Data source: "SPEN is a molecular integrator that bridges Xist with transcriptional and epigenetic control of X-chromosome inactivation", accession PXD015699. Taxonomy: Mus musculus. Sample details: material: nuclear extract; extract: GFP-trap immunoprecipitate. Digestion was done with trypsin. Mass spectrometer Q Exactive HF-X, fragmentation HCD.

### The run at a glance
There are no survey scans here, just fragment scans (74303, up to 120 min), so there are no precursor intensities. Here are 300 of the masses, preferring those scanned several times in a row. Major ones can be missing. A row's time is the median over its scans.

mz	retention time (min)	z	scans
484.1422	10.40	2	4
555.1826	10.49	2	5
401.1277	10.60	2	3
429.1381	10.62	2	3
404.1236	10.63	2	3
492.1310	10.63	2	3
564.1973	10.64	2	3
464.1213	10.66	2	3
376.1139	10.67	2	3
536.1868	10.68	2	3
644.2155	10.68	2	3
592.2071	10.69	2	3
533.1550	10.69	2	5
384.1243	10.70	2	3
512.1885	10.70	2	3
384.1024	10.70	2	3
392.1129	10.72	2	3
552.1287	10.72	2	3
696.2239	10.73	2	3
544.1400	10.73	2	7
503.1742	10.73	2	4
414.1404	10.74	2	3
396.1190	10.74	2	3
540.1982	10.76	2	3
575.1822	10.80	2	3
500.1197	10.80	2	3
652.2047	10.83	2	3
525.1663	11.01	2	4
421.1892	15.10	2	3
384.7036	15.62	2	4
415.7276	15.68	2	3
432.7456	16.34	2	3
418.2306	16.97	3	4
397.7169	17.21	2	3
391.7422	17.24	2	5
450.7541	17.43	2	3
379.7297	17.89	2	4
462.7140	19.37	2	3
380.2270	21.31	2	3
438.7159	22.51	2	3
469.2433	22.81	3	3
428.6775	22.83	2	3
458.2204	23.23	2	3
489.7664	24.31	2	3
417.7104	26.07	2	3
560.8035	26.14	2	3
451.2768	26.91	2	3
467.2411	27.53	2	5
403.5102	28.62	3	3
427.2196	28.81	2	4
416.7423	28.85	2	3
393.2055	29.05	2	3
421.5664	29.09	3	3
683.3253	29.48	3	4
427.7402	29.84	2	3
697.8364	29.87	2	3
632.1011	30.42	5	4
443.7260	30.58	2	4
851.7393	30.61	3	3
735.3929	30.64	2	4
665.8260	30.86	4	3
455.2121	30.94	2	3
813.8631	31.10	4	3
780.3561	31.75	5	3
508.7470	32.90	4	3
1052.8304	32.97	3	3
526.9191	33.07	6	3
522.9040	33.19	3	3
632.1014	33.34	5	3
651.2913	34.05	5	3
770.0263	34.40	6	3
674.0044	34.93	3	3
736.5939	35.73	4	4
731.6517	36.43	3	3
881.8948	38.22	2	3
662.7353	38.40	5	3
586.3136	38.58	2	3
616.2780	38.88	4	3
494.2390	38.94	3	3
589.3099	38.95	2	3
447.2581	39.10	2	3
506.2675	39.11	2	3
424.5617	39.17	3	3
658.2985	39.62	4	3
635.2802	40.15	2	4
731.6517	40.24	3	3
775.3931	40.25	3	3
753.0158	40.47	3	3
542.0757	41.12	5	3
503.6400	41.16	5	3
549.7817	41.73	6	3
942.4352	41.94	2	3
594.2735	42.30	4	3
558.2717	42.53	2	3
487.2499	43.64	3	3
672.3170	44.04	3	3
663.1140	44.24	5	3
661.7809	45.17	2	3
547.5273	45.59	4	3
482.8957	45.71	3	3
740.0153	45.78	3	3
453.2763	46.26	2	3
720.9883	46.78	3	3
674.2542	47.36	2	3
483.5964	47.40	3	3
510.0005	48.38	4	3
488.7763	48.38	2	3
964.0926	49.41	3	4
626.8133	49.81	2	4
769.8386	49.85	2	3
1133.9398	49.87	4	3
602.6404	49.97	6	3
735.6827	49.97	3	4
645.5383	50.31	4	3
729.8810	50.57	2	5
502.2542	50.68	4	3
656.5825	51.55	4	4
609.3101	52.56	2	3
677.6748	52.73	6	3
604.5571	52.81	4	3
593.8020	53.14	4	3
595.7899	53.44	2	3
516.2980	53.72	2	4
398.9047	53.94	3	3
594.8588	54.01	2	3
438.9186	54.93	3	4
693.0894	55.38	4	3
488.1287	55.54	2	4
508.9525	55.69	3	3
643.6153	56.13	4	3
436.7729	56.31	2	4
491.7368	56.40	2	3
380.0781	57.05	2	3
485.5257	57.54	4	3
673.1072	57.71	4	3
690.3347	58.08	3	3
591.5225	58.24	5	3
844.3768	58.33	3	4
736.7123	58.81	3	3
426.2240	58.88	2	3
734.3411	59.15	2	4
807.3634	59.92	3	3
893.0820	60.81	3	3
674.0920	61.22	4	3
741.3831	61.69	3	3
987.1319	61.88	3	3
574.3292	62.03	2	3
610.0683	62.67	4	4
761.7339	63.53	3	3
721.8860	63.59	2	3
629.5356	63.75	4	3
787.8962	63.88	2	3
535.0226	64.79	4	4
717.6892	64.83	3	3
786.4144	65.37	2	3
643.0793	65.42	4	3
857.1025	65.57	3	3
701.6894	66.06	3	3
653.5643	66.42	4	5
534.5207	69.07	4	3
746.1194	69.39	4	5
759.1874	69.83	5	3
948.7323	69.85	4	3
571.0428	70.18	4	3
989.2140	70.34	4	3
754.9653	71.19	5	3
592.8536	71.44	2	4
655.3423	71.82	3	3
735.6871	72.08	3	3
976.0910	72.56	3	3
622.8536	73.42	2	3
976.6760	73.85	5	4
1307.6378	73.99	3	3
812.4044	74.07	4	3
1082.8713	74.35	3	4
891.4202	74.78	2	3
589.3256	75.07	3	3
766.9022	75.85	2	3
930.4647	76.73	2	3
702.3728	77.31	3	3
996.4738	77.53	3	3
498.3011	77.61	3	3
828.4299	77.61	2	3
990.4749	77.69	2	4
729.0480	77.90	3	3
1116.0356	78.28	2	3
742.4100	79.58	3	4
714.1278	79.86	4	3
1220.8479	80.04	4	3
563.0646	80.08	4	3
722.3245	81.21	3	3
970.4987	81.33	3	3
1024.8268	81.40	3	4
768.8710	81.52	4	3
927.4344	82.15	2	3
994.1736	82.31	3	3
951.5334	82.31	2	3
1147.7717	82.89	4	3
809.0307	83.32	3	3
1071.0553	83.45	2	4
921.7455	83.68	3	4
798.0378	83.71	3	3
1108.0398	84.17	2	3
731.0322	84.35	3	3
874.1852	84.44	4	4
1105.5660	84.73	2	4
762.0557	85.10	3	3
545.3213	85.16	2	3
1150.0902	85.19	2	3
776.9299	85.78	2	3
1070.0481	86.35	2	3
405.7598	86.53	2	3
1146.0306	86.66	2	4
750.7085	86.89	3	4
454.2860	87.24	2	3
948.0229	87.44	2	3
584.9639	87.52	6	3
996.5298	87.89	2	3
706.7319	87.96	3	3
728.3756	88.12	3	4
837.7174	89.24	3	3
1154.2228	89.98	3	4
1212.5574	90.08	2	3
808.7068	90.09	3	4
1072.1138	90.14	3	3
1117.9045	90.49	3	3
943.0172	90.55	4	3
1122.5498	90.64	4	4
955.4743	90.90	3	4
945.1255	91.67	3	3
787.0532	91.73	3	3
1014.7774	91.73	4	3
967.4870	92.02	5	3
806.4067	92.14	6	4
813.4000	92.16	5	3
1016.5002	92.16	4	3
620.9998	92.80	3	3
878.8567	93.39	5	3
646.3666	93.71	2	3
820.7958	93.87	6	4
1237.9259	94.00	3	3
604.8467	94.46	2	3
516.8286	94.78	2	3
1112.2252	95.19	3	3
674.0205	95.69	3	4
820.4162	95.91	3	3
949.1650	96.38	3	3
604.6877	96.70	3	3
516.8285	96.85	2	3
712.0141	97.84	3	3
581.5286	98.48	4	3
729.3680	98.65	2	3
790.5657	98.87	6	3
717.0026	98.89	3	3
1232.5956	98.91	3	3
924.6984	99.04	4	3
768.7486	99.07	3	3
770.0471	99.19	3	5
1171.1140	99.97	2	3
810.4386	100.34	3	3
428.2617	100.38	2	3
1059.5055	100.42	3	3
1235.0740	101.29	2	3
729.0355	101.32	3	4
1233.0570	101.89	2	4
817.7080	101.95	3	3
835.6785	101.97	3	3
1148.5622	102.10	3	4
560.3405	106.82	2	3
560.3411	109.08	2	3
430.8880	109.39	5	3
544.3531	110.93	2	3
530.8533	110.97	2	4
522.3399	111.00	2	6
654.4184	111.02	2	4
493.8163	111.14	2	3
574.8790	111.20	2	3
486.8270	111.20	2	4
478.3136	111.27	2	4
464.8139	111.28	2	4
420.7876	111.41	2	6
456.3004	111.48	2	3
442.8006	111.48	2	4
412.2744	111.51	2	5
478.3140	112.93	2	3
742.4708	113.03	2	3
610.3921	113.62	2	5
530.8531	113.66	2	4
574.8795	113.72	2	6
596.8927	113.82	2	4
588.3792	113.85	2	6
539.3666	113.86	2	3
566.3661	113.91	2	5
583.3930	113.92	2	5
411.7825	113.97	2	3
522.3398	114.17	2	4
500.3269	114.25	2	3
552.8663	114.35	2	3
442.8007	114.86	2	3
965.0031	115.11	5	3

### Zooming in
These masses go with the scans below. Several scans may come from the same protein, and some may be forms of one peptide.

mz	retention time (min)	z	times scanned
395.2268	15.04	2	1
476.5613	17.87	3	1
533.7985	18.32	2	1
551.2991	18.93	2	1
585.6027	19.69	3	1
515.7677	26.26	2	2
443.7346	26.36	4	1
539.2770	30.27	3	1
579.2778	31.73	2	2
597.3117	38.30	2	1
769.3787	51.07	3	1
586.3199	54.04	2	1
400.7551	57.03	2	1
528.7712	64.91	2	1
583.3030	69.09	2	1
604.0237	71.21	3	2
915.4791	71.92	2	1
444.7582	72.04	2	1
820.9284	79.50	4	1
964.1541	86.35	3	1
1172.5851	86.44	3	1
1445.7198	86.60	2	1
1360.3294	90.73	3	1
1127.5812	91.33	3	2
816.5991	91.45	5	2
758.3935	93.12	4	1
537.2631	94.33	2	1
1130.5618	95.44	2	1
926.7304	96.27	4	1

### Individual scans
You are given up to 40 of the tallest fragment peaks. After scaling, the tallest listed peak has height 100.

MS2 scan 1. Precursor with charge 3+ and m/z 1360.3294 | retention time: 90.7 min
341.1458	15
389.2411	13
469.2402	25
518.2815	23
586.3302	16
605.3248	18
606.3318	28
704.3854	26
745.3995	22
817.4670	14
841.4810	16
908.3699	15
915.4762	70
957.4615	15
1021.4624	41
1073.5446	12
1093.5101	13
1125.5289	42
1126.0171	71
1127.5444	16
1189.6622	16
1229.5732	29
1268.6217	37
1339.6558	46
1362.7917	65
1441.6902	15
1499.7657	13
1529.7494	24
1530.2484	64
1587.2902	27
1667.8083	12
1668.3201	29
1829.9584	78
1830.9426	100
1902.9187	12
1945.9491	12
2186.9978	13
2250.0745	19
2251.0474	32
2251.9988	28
Possible sequences:
#1 M[Oxidation]EPENKYLPELMAEKDSLDPSFTHAMQLLSVEIEK | 0.90
Annotation:
ion	m/z
internal PEN	341.1458
y(3)	389.2411
internal PENK	469.2402
y(4)	518.2815
y(10)-H2O^2+	586.3302
y(6)	704.3854
y(7)	817.4670
b(7)	908.3699
y(16)^2+	915.4762
b(8)-CH4SO	957.4615
b(8)	1021.4624
b(19)^2+	1125.5289
y(10)	1189.6622
b(10)-H2O	1229.5732
y(27)^2+	1529.7494
y(27)^2+ isotope	1530.2484
y(29)^2+	1667.8083
y(29)^2+ isotope	1668.3201
y(16)	1829.9584
b(19)	2250.0745

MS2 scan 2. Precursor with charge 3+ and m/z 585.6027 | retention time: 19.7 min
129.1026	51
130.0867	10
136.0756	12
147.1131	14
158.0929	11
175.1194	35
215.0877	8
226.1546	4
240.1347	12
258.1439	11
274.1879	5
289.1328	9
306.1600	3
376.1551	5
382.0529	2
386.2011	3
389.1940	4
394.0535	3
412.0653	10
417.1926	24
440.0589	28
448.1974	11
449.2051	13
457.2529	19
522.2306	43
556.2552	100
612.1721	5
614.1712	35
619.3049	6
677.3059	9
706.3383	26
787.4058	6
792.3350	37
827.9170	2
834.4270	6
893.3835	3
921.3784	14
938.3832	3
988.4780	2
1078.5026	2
Possible sequences:
#1 RMEPYDEKSNTQEK | 0.98
Annotation:
ion	m/z
y(1)-H2O	129.1026
y(1)-NH3	130.0867
imm(Y)	136.0756
y(1)	147.1131
y(2)-H2O	258.1439
y(3)-H2O	386.2011
a(3)	389.1940
b(3)	417.1926
y(5)	619.3049
b(5)	677.3059
y(6)	706.3383
b(6)	792.3350
y(7)	834.4270
a(7)	893.3835
b(7)	921.3784
y(9)	1078.5026

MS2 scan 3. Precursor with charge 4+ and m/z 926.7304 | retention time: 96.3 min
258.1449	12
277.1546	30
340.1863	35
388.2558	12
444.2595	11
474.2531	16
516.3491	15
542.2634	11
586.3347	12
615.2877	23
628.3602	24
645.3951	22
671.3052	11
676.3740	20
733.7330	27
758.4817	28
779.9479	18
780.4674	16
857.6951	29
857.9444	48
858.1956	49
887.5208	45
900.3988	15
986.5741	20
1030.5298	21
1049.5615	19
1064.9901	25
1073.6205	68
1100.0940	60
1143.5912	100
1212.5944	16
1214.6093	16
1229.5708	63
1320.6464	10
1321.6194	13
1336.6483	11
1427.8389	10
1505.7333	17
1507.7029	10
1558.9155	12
Possible sequences:
#1 YLPELMAEKDSLDPSFTHAMQLLSVEIEKIQK | 0.90
Annotation:
ion	m/z
y(2)-NH3	258.1449
b(2)	277.1546
internal LPE	340.1863
y(3)	388.2558
y(7)^2+	444.2595
y(4)	516.3491
internal PELMA	542.2634
y(5)-NH3	628.3602
y(5)	645.3951
internal PELMAE	671.3052
y(19)^3+	733.7330
y(6)	758.4817
y(13)^2+	779.9479
y(30)^4+	857.6951
y(30)^4+ isotope	857.9444
y(30)^4+ 2nd isotope	858.1956
y(7)	887.5208
y(8)	986.5741
b(19)-NH3^2+	1064.9901
y(9)	1073.6205
y(19)^2+	1100.0940
y(12)	1427.8389
b(13)	1505.7333
y(13)	1558.9155

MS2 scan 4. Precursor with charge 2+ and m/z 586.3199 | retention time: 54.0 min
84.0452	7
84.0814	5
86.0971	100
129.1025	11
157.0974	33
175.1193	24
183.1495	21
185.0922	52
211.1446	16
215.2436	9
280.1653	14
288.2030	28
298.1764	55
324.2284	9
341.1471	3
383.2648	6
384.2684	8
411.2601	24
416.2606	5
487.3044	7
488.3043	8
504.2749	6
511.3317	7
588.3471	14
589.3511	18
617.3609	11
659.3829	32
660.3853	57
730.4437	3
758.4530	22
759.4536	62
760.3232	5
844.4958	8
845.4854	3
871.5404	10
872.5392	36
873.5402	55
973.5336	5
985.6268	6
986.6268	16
Possible sequences:
#1 TPENLITDIR | 0.99
Annotation:
ion	m/z
imm(E-H2O)	84.0452
imm(L/I)	86.0971
y(1)	175.1193
y(2)	288.2030
internal PEN	341.1471
y(4)	504.2749
y(5)	617.3609
y(6)	730.4437
y(7)	844.4958
y(8)	973.5336
Apparently also in the isolation window: SPILVATAVAAR (2+), giving b(2) 185.0922, b(3) 298.1764, b(4) 411.2601, y(4) 416.2606, y(6) 588.3471, y(7) 659.3829, y(8) 758.4530, y(9) 871.5404

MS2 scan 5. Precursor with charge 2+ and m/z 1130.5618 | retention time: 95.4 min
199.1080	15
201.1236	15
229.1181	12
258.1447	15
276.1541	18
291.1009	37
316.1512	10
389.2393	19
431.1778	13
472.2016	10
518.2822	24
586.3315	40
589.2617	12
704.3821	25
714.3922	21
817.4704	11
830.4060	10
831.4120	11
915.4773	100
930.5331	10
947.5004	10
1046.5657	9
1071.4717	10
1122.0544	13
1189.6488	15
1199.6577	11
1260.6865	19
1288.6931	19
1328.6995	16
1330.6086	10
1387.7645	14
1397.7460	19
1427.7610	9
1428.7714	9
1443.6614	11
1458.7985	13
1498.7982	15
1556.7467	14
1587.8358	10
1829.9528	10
Relative to scan 1, the neutral mass is about 1818.86 Da lighter. The peaks in common include that scan's y(3), y(4), y(6), y(7), y(10), y(16) and y(16)^2+.
Possible sequences:
#1 DSLDPSFTHAMQLLSVEIEK | 0.99
Annotation:
ion	m/z
internal SL	201.1236
internal LD	229.1181
y(2)-H2O	258.1447
y(2)	276.1541
b(3)	316.1512
y(3)	389.2393
b(4)	431.1778
y(4)	518.2822
y(10)-H2O^2+	586.3315
y(6)	704.3821
y(7)	817.4704
y(16)^2+	915.4773
b(10)	1071.4717
precursor-NH3^2+	1122.0544
y(10)	1189.6488
y(11)	1260.6865
y(12)	1397.7460
b(13)	1443.6614
y(13)	1498.7982
b(14)	1556.7467
y(16)	1829.9528

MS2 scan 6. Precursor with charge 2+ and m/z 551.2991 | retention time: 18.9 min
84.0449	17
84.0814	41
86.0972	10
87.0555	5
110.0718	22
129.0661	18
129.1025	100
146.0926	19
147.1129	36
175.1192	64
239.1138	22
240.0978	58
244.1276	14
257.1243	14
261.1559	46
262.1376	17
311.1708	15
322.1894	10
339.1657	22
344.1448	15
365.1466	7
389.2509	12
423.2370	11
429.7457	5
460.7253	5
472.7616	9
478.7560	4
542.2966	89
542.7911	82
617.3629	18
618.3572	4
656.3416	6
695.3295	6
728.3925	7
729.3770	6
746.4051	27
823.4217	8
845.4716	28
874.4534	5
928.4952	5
Possible sequences:
#1 QQVEDLKNK | 0.99
Annotation:
ion	m/z
imm(E-H2O)	84.0449
imm(K-NH3)	84.0814
imm(L/I)	86.0972
imm(N)	87.0555
y(1)-H2O	129.1025
y(1)	147.1129
b(2)-H2O	239.1138
b(2)-NH3	240.0978
y(2)-NH3	244.1276
b(2)	257.1243
y(2)	261.1559
b(3)-NH3	339.1657
internal VED	344.1448
y(3)	389.2509
y(7)^2+	423.2370
y(8)-NH3^2+	478.7560
precursor-H2O^2+	542.2966
precursor-NH3^2+	542.7911
y(5)	617.3629
b(6)-H2O	695.3295
y(6)-H2O	728.3925
y(6)-NH3	729.3770
y(6)	746.4051
y(7)	845.4716

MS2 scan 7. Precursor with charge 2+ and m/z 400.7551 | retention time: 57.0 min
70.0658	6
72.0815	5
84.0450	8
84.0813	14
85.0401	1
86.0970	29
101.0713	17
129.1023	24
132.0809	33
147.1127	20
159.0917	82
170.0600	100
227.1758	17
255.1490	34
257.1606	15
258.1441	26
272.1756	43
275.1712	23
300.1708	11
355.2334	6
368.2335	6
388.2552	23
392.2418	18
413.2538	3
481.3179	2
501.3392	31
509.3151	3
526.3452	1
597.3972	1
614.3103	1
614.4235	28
Possible sequences:
#1 NVAKLQK | 0.35
Annotation:
ion	m/z
imm(V)	72.0815
imm(Q-NH3)	84.0450
imm(K-NH3)	84.0813
imm(L/I)	86.0970
imm(Q)	101.0713
y(1)-H2O	129.1023
y(1)	147.1127
a(3)	257.1606
y(2)-NH3	258.1441
y(2)	275.1712
y(3)	388.2552
precursor-NH3^2+	392.2418
b(4)	413.2538

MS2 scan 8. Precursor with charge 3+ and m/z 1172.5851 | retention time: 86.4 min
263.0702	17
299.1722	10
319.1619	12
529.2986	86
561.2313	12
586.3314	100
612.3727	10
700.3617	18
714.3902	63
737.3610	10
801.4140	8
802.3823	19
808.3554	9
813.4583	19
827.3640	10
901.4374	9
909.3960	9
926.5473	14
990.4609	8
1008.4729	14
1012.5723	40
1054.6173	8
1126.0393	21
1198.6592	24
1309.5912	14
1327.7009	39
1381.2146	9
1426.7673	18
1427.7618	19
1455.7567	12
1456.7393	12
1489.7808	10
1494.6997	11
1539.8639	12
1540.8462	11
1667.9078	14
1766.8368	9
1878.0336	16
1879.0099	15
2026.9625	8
Possible sequences:
#1 AVQADDAHTVWDTQDLFIDYAKPSSLVPLDGK | 0.90
Annotation:
ion	m/z
b(3)	299.1722
y(3)	319.1619
y(5)	529.2986
b(8)	808.3554
b(15)^2+	827.3640
b(9)	909.3960
b(10)-H2O	990.4609
b(10)	1008.4729
y(10)	1012.5723
b(12)	1309.5912
y(14)	1489.7808
b(18)	2026.9625

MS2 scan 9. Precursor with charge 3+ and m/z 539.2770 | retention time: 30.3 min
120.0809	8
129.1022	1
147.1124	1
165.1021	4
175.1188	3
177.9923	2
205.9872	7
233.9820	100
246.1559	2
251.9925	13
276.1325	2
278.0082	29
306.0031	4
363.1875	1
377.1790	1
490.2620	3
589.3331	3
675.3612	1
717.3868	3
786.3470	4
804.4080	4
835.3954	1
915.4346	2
Possible sequences:
#1 RANENSNIQVLSDR | 0.90
Annotation:
ion	m/z
y(1)	175.1188
y(3)	377.1790
y(4)	490.2620
y(5)	589.3331
y(6)	717.3868
b(7)	786.3470

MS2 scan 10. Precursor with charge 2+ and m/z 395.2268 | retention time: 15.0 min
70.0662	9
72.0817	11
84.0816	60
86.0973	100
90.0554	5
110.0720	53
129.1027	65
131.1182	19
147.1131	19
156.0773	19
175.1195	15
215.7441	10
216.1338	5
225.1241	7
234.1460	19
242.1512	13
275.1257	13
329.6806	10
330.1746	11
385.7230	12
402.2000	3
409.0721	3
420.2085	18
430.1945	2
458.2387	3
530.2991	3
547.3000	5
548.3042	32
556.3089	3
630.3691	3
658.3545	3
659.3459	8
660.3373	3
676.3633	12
Possible sequences:
#1 IQKGESK | 0.99
Annotation:
ion	m/z
imm(K-NH3)	84.0816
imm(L/I)	86.0973
y(1)-H2O	129.1027
y(1)	147.1131
y(2)-H2O	216.1338
b(2)-NH3	225.1241
y(2)	234.1460
b(2)	242.1512
y(6)-H2O^2+	329.6806
y(6)-NH3^2+	330.1746
y(4)-H2O	402.2000
y(4)	420.2085
y(5)-H2O	530.2991
y(5)	548.3042
b(5)	556.3089
y(6)-H2O	658.3545
y(6)	676.3633

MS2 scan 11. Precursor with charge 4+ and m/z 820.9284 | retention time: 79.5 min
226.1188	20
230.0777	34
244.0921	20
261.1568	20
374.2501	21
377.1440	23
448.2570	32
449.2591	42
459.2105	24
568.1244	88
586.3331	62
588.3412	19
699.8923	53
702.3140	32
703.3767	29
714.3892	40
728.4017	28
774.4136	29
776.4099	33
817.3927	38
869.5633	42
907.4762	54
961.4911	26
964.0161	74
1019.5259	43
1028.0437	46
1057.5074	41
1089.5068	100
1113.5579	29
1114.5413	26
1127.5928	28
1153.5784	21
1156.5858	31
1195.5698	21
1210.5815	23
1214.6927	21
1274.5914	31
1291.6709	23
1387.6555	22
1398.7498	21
Possible sequences:
#1 LSEELQGLDQLQLDNDVLRQQVEDLKNK | 0.60
Annotation:
ion	m/z
y(2)	261.1568
b(4)	459.2105
y(6)-H2O	728.4017
y(15)^2+	907.4762
y(16)^2+	964.0161
y(17)-NH3^2+	1019.5259
y(17)^2+	1028.0437
b(10)	1113.5579

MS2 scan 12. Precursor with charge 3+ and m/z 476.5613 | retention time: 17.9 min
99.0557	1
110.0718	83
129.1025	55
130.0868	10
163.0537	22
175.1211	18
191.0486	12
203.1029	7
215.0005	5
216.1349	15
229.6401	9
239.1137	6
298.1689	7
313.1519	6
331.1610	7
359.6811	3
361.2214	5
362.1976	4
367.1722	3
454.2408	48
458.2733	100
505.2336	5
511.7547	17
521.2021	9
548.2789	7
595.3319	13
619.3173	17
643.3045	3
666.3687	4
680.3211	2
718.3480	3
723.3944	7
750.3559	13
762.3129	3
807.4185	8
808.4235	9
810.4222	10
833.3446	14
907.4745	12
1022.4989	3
Possible sequences:
#1 SCSKDPSGAHPSVR | 0.99
Annotation:
ion	m/z
imm(H)	110.0718
a(2)	163.0537
y(1)	175.1211
b(2)	191.0486
internal SK	216.1349
y(4)^2+	229.6401
y(5)^2+	298.1689
internal PSGA	313.1519
internal SKD	331.1610
y(3)	361.2214
y(7)^2+	362.1976
y(9)^2+	454.2408
y(4)	458.2733
y(10)^2+	511.7547
b(5)	521.2021
y(5)	595.3319
y(12)^2+	619.3173
y(6)	666.3687
y(7)	723.3944
b(8)	762.3129
y(8)	810.4222
b(9)	833.3446
y(9)	907.4745
y(10)	1022.4989

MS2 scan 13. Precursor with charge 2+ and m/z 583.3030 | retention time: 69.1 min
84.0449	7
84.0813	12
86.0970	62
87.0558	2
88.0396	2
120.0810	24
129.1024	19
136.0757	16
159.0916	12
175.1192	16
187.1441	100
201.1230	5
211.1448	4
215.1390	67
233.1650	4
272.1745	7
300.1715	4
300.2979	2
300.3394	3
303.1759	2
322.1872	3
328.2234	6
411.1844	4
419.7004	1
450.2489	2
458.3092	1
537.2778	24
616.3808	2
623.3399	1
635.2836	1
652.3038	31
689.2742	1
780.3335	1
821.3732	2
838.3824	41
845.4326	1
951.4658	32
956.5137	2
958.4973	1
Possible sequences:
#1 TLLWDSFQR | 0.99
Annotation:
ion	m/z
imm(Q-NH3)	84.0449
imm(L/I)	86.0970
imm(D)	88.0396
imm(F)	120.0810
imm(W)	159.0916
y(1)	175.1192
a(2)	187.1441
b(2)	215.1390
internal LW-CO	272.1745
internal LW	300.1715
y(2)	303.1759
b(3)	328.2234
y(6)-NH3^2+	411.1844
y(6)^2+	419.7004
y(3)	450.2489
y(4)	537.2778
y(5)-NH3	635.2836
y(5)	652.3038
y(6)	838.3824
y(7)	951.4658

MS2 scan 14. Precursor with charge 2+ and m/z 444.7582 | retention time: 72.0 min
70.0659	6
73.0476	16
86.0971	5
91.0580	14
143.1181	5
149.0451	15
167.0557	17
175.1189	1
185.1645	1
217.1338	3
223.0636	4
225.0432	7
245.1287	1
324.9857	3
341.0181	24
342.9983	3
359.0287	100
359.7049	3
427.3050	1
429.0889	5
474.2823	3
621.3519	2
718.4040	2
Possible sequences:
#1 GLPFWLR | 0.90
Annotation:
ion	m/z
imm(P)	70.0659
imm(L/I)	86.0971
a(2)	143.1181
y(1)	175.1189
y(5)^2+	359.7049
y(3)	474.2823
y(4)	621.3519
y(5)	718.4040

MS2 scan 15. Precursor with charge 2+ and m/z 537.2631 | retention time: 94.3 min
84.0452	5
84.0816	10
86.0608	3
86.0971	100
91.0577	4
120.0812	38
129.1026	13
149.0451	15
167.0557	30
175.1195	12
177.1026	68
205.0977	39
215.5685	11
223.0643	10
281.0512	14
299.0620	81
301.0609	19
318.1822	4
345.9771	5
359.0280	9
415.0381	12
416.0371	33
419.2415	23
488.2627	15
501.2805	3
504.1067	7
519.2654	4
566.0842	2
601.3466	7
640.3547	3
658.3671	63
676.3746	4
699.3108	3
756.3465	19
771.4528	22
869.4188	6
Possible sequences:
#1 GFLGLS[Phospho]PFR | 0.99
Annotation:
ion	m/z
imm(L/I)	86.0971
imm(F)	120.0812
y(1)	175.1195
a(2)	177.1026
b(2)	205.0977
b(3)	318.1822
y(3)	419.2415
y(4)-H3PO4	488.2627
y(5)-H3PO4	601.3466
y(6)-H3PO4	658.3671
y(6)	756.3465
y(7)-H3PO4	771.4528

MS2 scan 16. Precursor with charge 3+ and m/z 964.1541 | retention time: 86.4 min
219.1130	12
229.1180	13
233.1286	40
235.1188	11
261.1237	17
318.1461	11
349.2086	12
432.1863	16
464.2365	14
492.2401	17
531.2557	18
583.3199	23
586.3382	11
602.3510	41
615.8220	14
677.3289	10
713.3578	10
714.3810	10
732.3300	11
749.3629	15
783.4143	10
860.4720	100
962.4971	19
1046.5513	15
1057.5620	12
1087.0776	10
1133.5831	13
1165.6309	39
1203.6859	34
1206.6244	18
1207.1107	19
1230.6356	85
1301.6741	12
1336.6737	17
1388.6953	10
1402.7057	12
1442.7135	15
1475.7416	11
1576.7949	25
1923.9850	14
Possible sequences:
#1 AFPYGNVAFPHLTSSAPSWPSLVDTTK | 0.99
Annotation:
ion	m/z
b(2)	219.1130
internal PY-CO	233.1286
internal PH	235.1188
internal PY	261.1237
internal PYG	318.1461
y(3)	349.2086
internal PYGN	432.1863
y(4)	464.2365
internal PYGNV	531.2557
y(11)^2+	615.8220
b(7)-NH3	732.3300
b(7)	749.3629
y(8)	860.4720
y(18)^2+	962.4971
y(9)	1046.5513
y(10)	1133.5831
y(23)^2+	1206.6244
y(11)	1230.6356
y(12)	1301.6741
y(25)^2+	1336.6737
y(13)	1388.6953
y(14)	1475.7416
y(15)	1576.7949
y(18)	1923.9850

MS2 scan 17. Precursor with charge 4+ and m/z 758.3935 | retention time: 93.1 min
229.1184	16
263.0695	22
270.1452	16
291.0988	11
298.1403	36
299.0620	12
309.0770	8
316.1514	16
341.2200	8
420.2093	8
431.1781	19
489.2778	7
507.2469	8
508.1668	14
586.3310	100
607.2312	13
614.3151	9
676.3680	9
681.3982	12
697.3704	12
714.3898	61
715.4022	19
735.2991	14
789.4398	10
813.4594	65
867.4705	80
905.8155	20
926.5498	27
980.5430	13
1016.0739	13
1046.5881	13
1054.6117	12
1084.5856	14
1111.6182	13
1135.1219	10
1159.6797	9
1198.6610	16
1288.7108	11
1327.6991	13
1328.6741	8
Relative to scan 5, the neutral mass is about 770.44 Da heavier. The peaks in common include scan 5's b(3) and b(4). Shifted by that mass: that scan's y(2) to 1046.5881 (y(9) here), y(3) to 1159.6797 (y(10) here), y(4) to 1288.7108 (y(11) here).
Possible sequences:
#1 DSLDPSFTHAMQLLSVEIEKIQKGESK | 0.90
Annotation:
ion	m/z
b(3)-H2O	298.1403
b(3)	316.1514
y(4)	420.2093
b(4)	431.1781
y(6)	676.3680
y(7)	789.4398
y(23)^3+	867.4705
y(24)^3+	905.8155
y(17)^2+	980.5430
y(18)^2+	1016.0739
y(9)	1046.5881
y(19)^2+	1084.5856
y(20)^2+	1135.1219
y(10)	1159.6797
y(11)	1288.7108

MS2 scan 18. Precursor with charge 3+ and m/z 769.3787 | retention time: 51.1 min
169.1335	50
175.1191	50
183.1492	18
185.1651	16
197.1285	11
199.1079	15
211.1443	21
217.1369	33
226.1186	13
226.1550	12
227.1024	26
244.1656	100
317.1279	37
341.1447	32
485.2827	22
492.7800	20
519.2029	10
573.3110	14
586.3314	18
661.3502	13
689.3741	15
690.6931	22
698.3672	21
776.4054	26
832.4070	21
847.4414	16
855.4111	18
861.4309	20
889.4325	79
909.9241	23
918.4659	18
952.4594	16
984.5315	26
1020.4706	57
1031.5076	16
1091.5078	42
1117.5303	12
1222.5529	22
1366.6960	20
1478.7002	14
Possible sequences:
#1 LMPENPTYGETAIEVSSKDPK | 0.90
Annotation:
ion	m/z
a(2)	217.1369
y(2)-H2O	226.1550
y(2)	244.1656
internal PEN	341.1447
y(9)-H2O^2+	492.7800
y(6)	661.3502
y(16)^2+	861.4309
y(17)^2+	918.4659
y(9)-H2O	984.5315
y(19)^2+	1031.5076
Apparently also in the isolation window: MGQMAMGGAMGINNR (2+), giving y(1) 175.1191, b(3) 317.1279, b(5) 519.2029, y(5) 573.3110, y(8) 832.4070, y(9) 889.4325, y(10) 1020.4706, y(11) 1091.5078, y(12) 1222.5529

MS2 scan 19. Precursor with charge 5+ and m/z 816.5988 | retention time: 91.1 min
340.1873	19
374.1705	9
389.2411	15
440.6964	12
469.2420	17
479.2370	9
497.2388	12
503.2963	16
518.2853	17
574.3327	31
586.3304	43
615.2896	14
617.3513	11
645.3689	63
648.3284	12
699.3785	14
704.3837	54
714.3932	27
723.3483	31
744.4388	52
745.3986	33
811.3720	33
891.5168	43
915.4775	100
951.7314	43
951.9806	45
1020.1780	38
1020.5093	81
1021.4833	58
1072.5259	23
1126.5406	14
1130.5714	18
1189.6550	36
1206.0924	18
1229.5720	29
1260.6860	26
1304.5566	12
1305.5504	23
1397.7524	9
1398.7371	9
Same neutral mass as scan 1, at another charge and at about the same time. Recurring here: scan 1's b(8), y(3), y(4), y(6), y(10) and y(16)^2+.
Possible sequences:
#1 M[Oxidation]EPENKYLPELMAEKDSLDPSFTHAMQLLSVEIEK | 0.85
Annotation:
ion	m/z
internal LPE	340.1873
y(3)	389.2411
internal PENK	469.2420
y(4)	518.2853
y(10)-H2O^2+	586.3304
b(10)-H2O^2+	615.2896
y(5)	617.3513
y(12)^2+	699.3785
y(6)	704.3837
y(16)^2+	915.4775
y(27)^3+	1020.1780
y(27)^3+ isotope	1020.5093
b(8)	1021.4833
y(20)^2+	1130.5714
y(10)	1189.6550
b(10)-H2O	1229.5720
y(11)	1260.6860
y(12)	1397.7524
Apparently also in the isolation window: SGTLNLKQDDPFELFVAATNIR (3+), giving y(4) 503.2963, y(5) 574.3327, y(6) 645.3689, y(7) 744.4388, b(10) 1072.5259

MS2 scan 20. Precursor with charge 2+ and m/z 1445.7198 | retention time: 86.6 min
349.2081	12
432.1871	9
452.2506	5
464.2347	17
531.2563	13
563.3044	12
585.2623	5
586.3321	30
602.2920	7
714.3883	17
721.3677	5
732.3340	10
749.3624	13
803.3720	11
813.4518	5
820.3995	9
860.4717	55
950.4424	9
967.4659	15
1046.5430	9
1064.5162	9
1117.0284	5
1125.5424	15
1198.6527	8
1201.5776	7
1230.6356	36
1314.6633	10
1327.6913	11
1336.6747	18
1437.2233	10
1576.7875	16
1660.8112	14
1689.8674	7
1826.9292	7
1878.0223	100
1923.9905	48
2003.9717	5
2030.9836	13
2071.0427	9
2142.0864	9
Same neutral mass as scan 16, at another charge and at about the same time. Shared peaks include that scan's y(3), y(4), y(8), y(9), y(11), y(15), y(18) and y(25)^2+.
Possible sequences:
#1 AFPYGNVAFPHLTSSAPSWPSLVDTTK | 0.99
Annotation:
ion	m/z
y(3)	349.2081
internal PYGN	432.1871
y(4)	464.2347
internal PYGNV	531.2563
y(5)	563.3044
internal PYGNVA	602.2920
a(7)	721.3677
b(7)-NH3	732.3340
b(7)	749.3624
b(8)-NH3	803.3720
b(8)	820.3995
y(8)	860.4717
b(9)-NH3	950.4424
b(9)	967.4659
y(9)	1046.5430
b(10)	1064.5162
b(11)	1201.5776
y(11)	1230.6356
b(12)	1314.6633
y(25)^2+	1336.6747
precursor-NH3^2+	1437.2233
y(15)	1576.7875
b(16)	1660.8112
y(16)	1689.8674
y(17)	1826.9292
y(18)	1923.9905
b(19)	2030.9836
y(19)	2071.0427
y(20)	2142.0864

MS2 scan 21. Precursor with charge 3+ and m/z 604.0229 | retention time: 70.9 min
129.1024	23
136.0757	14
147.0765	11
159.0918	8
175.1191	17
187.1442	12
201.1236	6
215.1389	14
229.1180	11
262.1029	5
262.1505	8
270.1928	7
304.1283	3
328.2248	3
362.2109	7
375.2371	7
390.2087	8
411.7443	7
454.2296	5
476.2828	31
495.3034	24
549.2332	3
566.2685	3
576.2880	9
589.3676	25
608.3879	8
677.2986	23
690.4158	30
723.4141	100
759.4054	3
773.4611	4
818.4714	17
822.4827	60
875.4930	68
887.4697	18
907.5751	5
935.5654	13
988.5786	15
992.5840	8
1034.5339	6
Possible sequences:
#1 RLPGAIDVIGQTITISR | 0.99
Annotation:
ion	m/z
y(1)	175.1191
internal TI-CO	187.1442
internal IS	201.1236
internal TI	215.1389
internal ID	229.1180
y(2)	262.1505
b(2)	270.1928
internal ITI	328.2248
b(7)^2+	362.2109
y(3)	375.2371
b(8)^2+	411.7443
internal PGAID	454.2296
y(4)	476.2828
b(5)	495.3034
y(5)	589.3676
b(6)	608.3879
y(6)	690.4158
b(7)	723.4141
y(7)	818.4714
b(8)	822.4827
y(8)	875.4930
a(9)	907.5751
b(9)	935.5654
y(9)	988.5786
b(10)	992.5840
Apparently also in the isolation window: DRYGGQPLFSEKFPTLWSGAR (4+), giving y(4) 390.2087, y(5) 576.2880, b(6) 677.2986, y(8) 887.4697

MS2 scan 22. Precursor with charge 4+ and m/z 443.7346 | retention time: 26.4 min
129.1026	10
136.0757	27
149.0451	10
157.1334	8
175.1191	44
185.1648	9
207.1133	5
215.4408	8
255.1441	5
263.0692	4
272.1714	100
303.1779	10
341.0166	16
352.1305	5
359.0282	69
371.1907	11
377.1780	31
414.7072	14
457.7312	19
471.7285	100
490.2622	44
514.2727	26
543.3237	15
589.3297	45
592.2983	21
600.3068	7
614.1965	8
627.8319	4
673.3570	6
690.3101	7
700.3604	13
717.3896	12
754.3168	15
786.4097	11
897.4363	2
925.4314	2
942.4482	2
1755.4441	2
Compared with scan 9, the neutral mass is about 156.10 Da heavier. Recurring here: that scan's y(1), y(3), y(4), y(5) and y(6). Moved by the same mass: that scan's b(7) to 942.4482 (b(8) here).
Possible sequences:
#1 RRANENSNIQVLSDR | 0.99
Annotation:
ion	m/z
y(1)	175.1191
b(6)^2+	371.1907
y(3)	377.1780
b(7)^2+	414.7072
b(8)^2+	471.7285
y(4)	490.2622
y(5)	589.3297
b(10)^2+	592.2983
y(6)-NH3	700.3604
y(6)	717.3896
b(8)-NH3	925.4314
b(8)	942.4482

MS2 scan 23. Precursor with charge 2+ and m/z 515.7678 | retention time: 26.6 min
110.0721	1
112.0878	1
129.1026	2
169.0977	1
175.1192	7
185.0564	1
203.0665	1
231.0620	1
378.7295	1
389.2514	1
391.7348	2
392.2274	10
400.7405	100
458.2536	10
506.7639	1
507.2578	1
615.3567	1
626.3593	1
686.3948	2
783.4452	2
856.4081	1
Possible sequences:
#1 DDPASRLTR | 0.85
Annotation:
ion	m/z
imm(R-NH3)	112.0878
internal PA	169.0977
y(1)	175.1192
a(2)	203.0665
b(2)	231.0620
y(3)	389.2514
y(7)-H2O^2+	391.7348
y(7)-NH3^2+	392.2274
y(7)^2+	400.7405
y(8)^2+	458.2536
precursor-H2O^2+	506.7639
precursor-NH3^2+	507.2578
y(5)-NH3	615.3567
internal PASRLT	626.3593
y(6)-NH3	686.3948
y(7)-NH3	783.4452

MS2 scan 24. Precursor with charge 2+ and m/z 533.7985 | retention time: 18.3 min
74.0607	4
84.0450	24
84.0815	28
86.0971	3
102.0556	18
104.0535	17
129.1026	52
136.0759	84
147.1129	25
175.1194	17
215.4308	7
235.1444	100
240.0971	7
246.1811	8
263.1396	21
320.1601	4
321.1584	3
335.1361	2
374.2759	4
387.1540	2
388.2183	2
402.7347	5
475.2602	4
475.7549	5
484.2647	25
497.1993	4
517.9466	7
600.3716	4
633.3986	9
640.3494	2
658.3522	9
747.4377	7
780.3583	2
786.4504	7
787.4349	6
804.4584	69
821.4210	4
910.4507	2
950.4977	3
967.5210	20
Possible sequences:
#1 VYGNTGTKVK | 0.99
Annotation:
ion	m/z
imm(T)	74.0607
imm(K-NH3)	84.0815
y(1)-H2O	129.1026
imm(Y)	136.0759
y(1)	147.1129
a(2)	235.1444
y(2)	246.1811
b(2)	263.1396
b(3)	320.1601
internal YGN	335.1361
y(3)	374.2759
internal TGTK	388.2183
y(8)^2+	402.7347
y(9)-H2O^2+	475.2602
y(9)-NH3^2+	475.7549
y(9)^2+	484.2647
y(6)	633.3986
y(7)	747.4377
y(8)-H2O	786.4504
y(8)-NH3	787.4349
y(8)	804.4584
b(8)	821.4210
y(9)-NH3	950.4977
y(9)	967.5210

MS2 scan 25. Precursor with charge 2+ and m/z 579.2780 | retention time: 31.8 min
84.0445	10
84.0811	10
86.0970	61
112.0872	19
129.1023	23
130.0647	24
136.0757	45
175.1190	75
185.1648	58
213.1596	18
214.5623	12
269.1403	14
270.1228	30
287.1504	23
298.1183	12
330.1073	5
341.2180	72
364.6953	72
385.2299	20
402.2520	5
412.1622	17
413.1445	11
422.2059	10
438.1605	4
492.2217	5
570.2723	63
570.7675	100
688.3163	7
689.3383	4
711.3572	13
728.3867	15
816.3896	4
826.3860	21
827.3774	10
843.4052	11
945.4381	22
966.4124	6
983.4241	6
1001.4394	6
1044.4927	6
Possible sequences:
#1 QWDYYARR | 0.90
Annotation:
ion	m/z
imm(Q-NH3)	84.0445
imm(R-NH3)	112.0872
imm(Y)	136.0757
y(1)	175.1190
a(2)	287.1504
b(2)-NH3	298.1183
y(5)^2+	364.6953
y(3)-NH3	385.2299
y(3)	402.2520
b(3)-H2O	412.1622
b(3)-NH3	413.1445
y(6)^2+	422.2059
b(7)^2+	492.2217
precursor-H2O^2+	570.2723
precursor-NH3^2+	570.7675
y(5)-NH3	711.3572
y(5)	728.3867
y(6)-NH3	826.3860
y(6)	843.4052
b(7)-NH3	966.4124
b(7)	983.4241

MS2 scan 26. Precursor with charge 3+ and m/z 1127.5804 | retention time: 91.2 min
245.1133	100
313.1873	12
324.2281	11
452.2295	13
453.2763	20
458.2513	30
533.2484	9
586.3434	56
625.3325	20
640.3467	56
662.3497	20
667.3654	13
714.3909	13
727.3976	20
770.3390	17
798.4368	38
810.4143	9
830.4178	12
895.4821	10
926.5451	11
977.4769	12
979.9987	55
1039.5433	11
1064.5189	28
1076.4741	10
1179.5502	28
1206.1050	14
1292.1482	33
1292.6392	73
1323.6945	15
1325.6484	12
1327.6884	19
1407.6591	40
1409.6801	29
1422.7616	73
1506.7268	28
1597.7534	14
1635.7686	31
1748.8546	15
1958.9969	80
Possible sequences:
#1 VKGVDLDAPGSINGVPLLEVDLDSFEDKPWR | 0.99
Annotation:
ion	m/z
internal PLL	324.2281
y(3)	458.2513
y(4)	586.3434
b(13)-NH3^2+	625.3325
b(14)^2+	662.3497
internal PLLEVD	667.3654
b(7)	727.3976
b(8)	798.4368
y(6)	830.4178
b(9)	895.4821
y(7)	977.4769
y(16)^2+	979.9987
b(11)	1039.5433
y(8)	1064.5189
y(9)	1179.5502
y(10)	1292.6392
b(14)	1323.6945
y(24)^2+	1327.6884
y(11)	1407.6591
b(15)	1422.7616
y(12)	1506.7268
y(13)	1635.7686
y(14)	1748.8546
y(16)	1958.9969

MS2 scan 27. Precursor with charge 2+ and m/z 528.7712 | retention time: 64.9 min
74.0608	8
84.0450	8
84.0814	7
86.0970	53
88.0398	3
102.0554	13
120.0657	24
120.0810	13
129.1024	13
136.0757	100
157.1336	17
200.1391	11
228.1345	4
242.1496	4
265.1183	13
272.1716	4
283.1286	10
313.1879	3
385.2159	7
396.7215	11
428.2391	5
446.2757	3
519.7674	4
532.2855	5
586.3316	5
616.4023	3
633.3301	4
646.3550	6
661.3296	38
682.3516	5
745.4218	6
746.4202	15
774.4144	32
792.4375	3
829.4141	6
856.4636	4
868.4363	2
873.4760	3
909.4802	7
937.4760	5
Possible sequences:
#1 RIDFELYT | 0.99
Annotation:
ion	m/z
imm(T)	74.0608
imm(E-H2O)	84.0450
imm(L/I)	86.0970
imm(D)	88.0398
y(1)-H2O	102.0554
y(1)	120.0657
imm(F)	120.0810
imm(Y)	136.0757
y(2)-H2O	265.1183
y(2)	283.1286
b(3)	385.2159
precursor-H2O^2+	519.7674
b(4)	532.2855
a(5)	633.3301
b(5)	661.3296
a(6)	746.4202
b(6)	774.4144
a(7)	909.4802
b(7)	937.4760

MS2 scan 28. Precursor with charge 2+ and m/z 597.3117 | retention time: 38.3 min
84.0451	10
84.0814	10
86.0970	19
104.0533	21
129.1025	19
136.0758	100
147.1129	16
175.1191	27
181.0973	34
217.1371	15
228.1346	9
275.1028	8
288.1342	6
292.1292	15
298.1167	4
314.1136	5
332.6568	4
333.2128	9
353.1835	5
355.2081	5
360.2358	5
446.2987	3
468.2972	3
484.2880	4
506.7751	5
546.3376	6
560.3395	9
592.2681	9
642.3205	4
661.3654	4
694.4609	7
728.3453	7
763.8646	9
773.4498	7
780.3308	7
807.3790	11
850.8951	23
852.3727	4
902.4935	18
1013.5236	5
Possible sequences:
#1 YQENVNLSVK | 0.99
Annotation:
ion	m/z
imm(E-H2O)	84.0451
imm(K-NH3)	84.0814
imm(L/I)	86.0970
y(1)-H2O	129.1025
imm(Y)	136.0758
y(1)	147.1129
internal NL	228.1346
b(2)-NH3	275.1028
b(2)	292.1292
y(3)	333.2128
y(4)	446.2987
y(9)-H2O^2+	506.7751
y(5)	560.3395
y(7)	773.4498
y(8)	902.4935
y(9)-NH3	1013.5236

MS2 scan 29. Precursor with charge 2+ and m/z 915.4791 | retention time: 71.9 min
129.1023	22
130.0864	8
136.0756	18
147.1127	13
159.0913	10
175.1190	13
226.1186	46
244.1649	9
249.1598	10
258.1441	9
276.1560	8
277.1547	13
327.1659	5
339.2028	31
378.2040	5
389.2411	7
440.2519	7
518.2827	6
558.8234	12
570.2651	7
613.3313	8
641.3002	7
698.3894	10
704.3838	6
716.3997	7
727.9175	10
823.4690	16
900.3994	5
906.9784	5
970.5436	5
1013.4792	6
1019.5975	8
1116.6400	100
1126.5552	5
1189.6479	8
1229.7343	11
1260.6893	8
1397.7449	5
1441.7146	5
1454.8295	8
Compared with scan 5, this peptide measures about 430.17 Da lighter. Recurring here: that scan's y(2), y(3), y(4), y(6), y(10), y(11) and y(12). Moved by the same mass: that scan's b(10) to 641.3002 (b(6) here), b(13) to 1013.4792 (b(9) here).
Possible sequences:
#1 PSFTHAMQLLSVEIEK | 0.99
Annotation:
ion	m/z
y(1)-H2O	129.1023
y(1)-NH3	130.0864
y(1)	147.1127
y(2)-H2O	258.1441
y(2)	276.1560
y(3)	389.2411
y(4)	518.2827
b(5)	570.2651
b(6)	641.3002
y(6)	704.3838
b(8)	900.3994
precursor-NH3^2+	906.9784
b(9)	1013.4792
b(10)	1126.5552
y(10)	1189.6479
y(11)	1260.6893
y(12)	1397.7449
b(13)	1441.7146

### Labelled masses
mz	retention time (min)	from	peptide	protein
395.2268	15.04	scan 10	IQKGESK	Khdrbs1
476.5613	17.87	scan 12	SCSKDPSGAHPSVR	Khdrbs1
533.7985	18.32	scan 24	VYGNTGTKVK	Fip1l1
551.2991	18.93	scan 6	QQVEDLKNK	Usf1
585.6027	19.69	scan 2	RMEPYDEKSNTQEK	Haus6
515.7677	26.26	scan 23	DDPASRLTR	Khdrbs1
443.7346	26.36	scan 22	RRANENSNIQVLSDR	Fip1l1
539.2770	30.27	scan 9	RANENSNIQVLSDR	Fip1l1
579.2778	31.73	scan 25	QWDYYARR	Fip1l1
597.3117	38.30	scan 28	YQENVNLSVK	Haus6
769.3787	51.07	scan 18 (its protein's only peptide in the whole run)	LMPENPTYGETAIEVSSKDPK	Ltn1 (rests on one peptide)
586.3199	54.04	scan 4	TPENLITDIR	Haus6
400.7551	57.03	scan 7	NVAKLQK (only a guess)	-
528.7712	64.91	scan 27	RIDFELYT	Cd2bp2
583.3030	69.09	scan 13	TLLWDSFQR	Haus6
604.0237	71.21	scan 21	RLPGAIDVIGQTITISR	Fip1l1
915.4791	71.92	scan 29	PSFTHAMQLLSVEIEK	Khdrbs1
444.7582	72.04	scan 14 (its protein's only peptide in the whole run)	GLPFWLR	Gm1070 protein (Q3UWW8) (rests on one peptide)
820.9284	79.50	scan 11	LSEELQGLDQLQLDNDVLRQQVEDLKNK (uncertain)	Usf1, if the peptide is right
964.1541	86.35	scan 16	AFPYGNVAFPHLTSSAPSWPSLVDTTK	Fip1l1
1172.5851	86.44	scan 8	AVQADDAHTVWDTQDLFIDYAKPSSLVPLDGK	Haus6
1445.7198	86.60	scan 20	AFPYGNVAFPHLTSSAPSWPSLVDTTK	Fip1l1
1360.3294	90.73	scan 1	M[Oxidation]EPENKYLPELMAEKDSLDPSFTHAMQLLSVEIEK	Khdrbs1
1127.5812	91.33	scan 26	VKGVDLDAPGSINGVPLLEVDLDSFEDKPWR	Fip1l1
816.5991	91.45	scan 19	M[Oxidation]EPENKYLPELMAEKDSLDPSFTHAMQLLSVEIEK	Khdrbs1
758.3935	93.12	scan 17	DSLDPSFTHAMQLLSVEIEKIQKGESK	Khdrbs1
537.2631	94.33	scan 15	GFLGLS[Phospho]PFR	Haus6
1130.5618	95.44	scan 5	DSLDPSFTHAMQLLSVEIEK	Khdrbs1
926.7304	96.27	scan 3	YLPELMAEKDSLDPSFTHAMQLLSVEIEKIQK	Khdrbs1

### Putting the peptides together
- Scans 1, 3, 5, 10, 12, 17, 19, 23 and 29: 8 peptides of KH domain-containing, RNA-binding, signal transduction-associated protein 1 (Khdrbs1, Q60749). These scans cover residues 5-13, 18-31 and 97-138 of its 443 residues.
- Scans 2, 4, 8, 13, 15 and 28: 6 peptides of HAUS augmin-like complex, subunit 6 (Haus6, Q6NV99). These scans cover residues 189-198, 216-229, 381-389, 582-591, 745-753 and 854-885 of its 933 residues.
- Scans 9, 16, 20, 21, 22, 24, 25 and 26: 7 peptides of Pre-mRNA 3'-end-processing factor FIP1 (Fip1l1, Q9D824). These scans cover residues 127-165, 285-301, 306-320 and 408-442 of its 581 residues.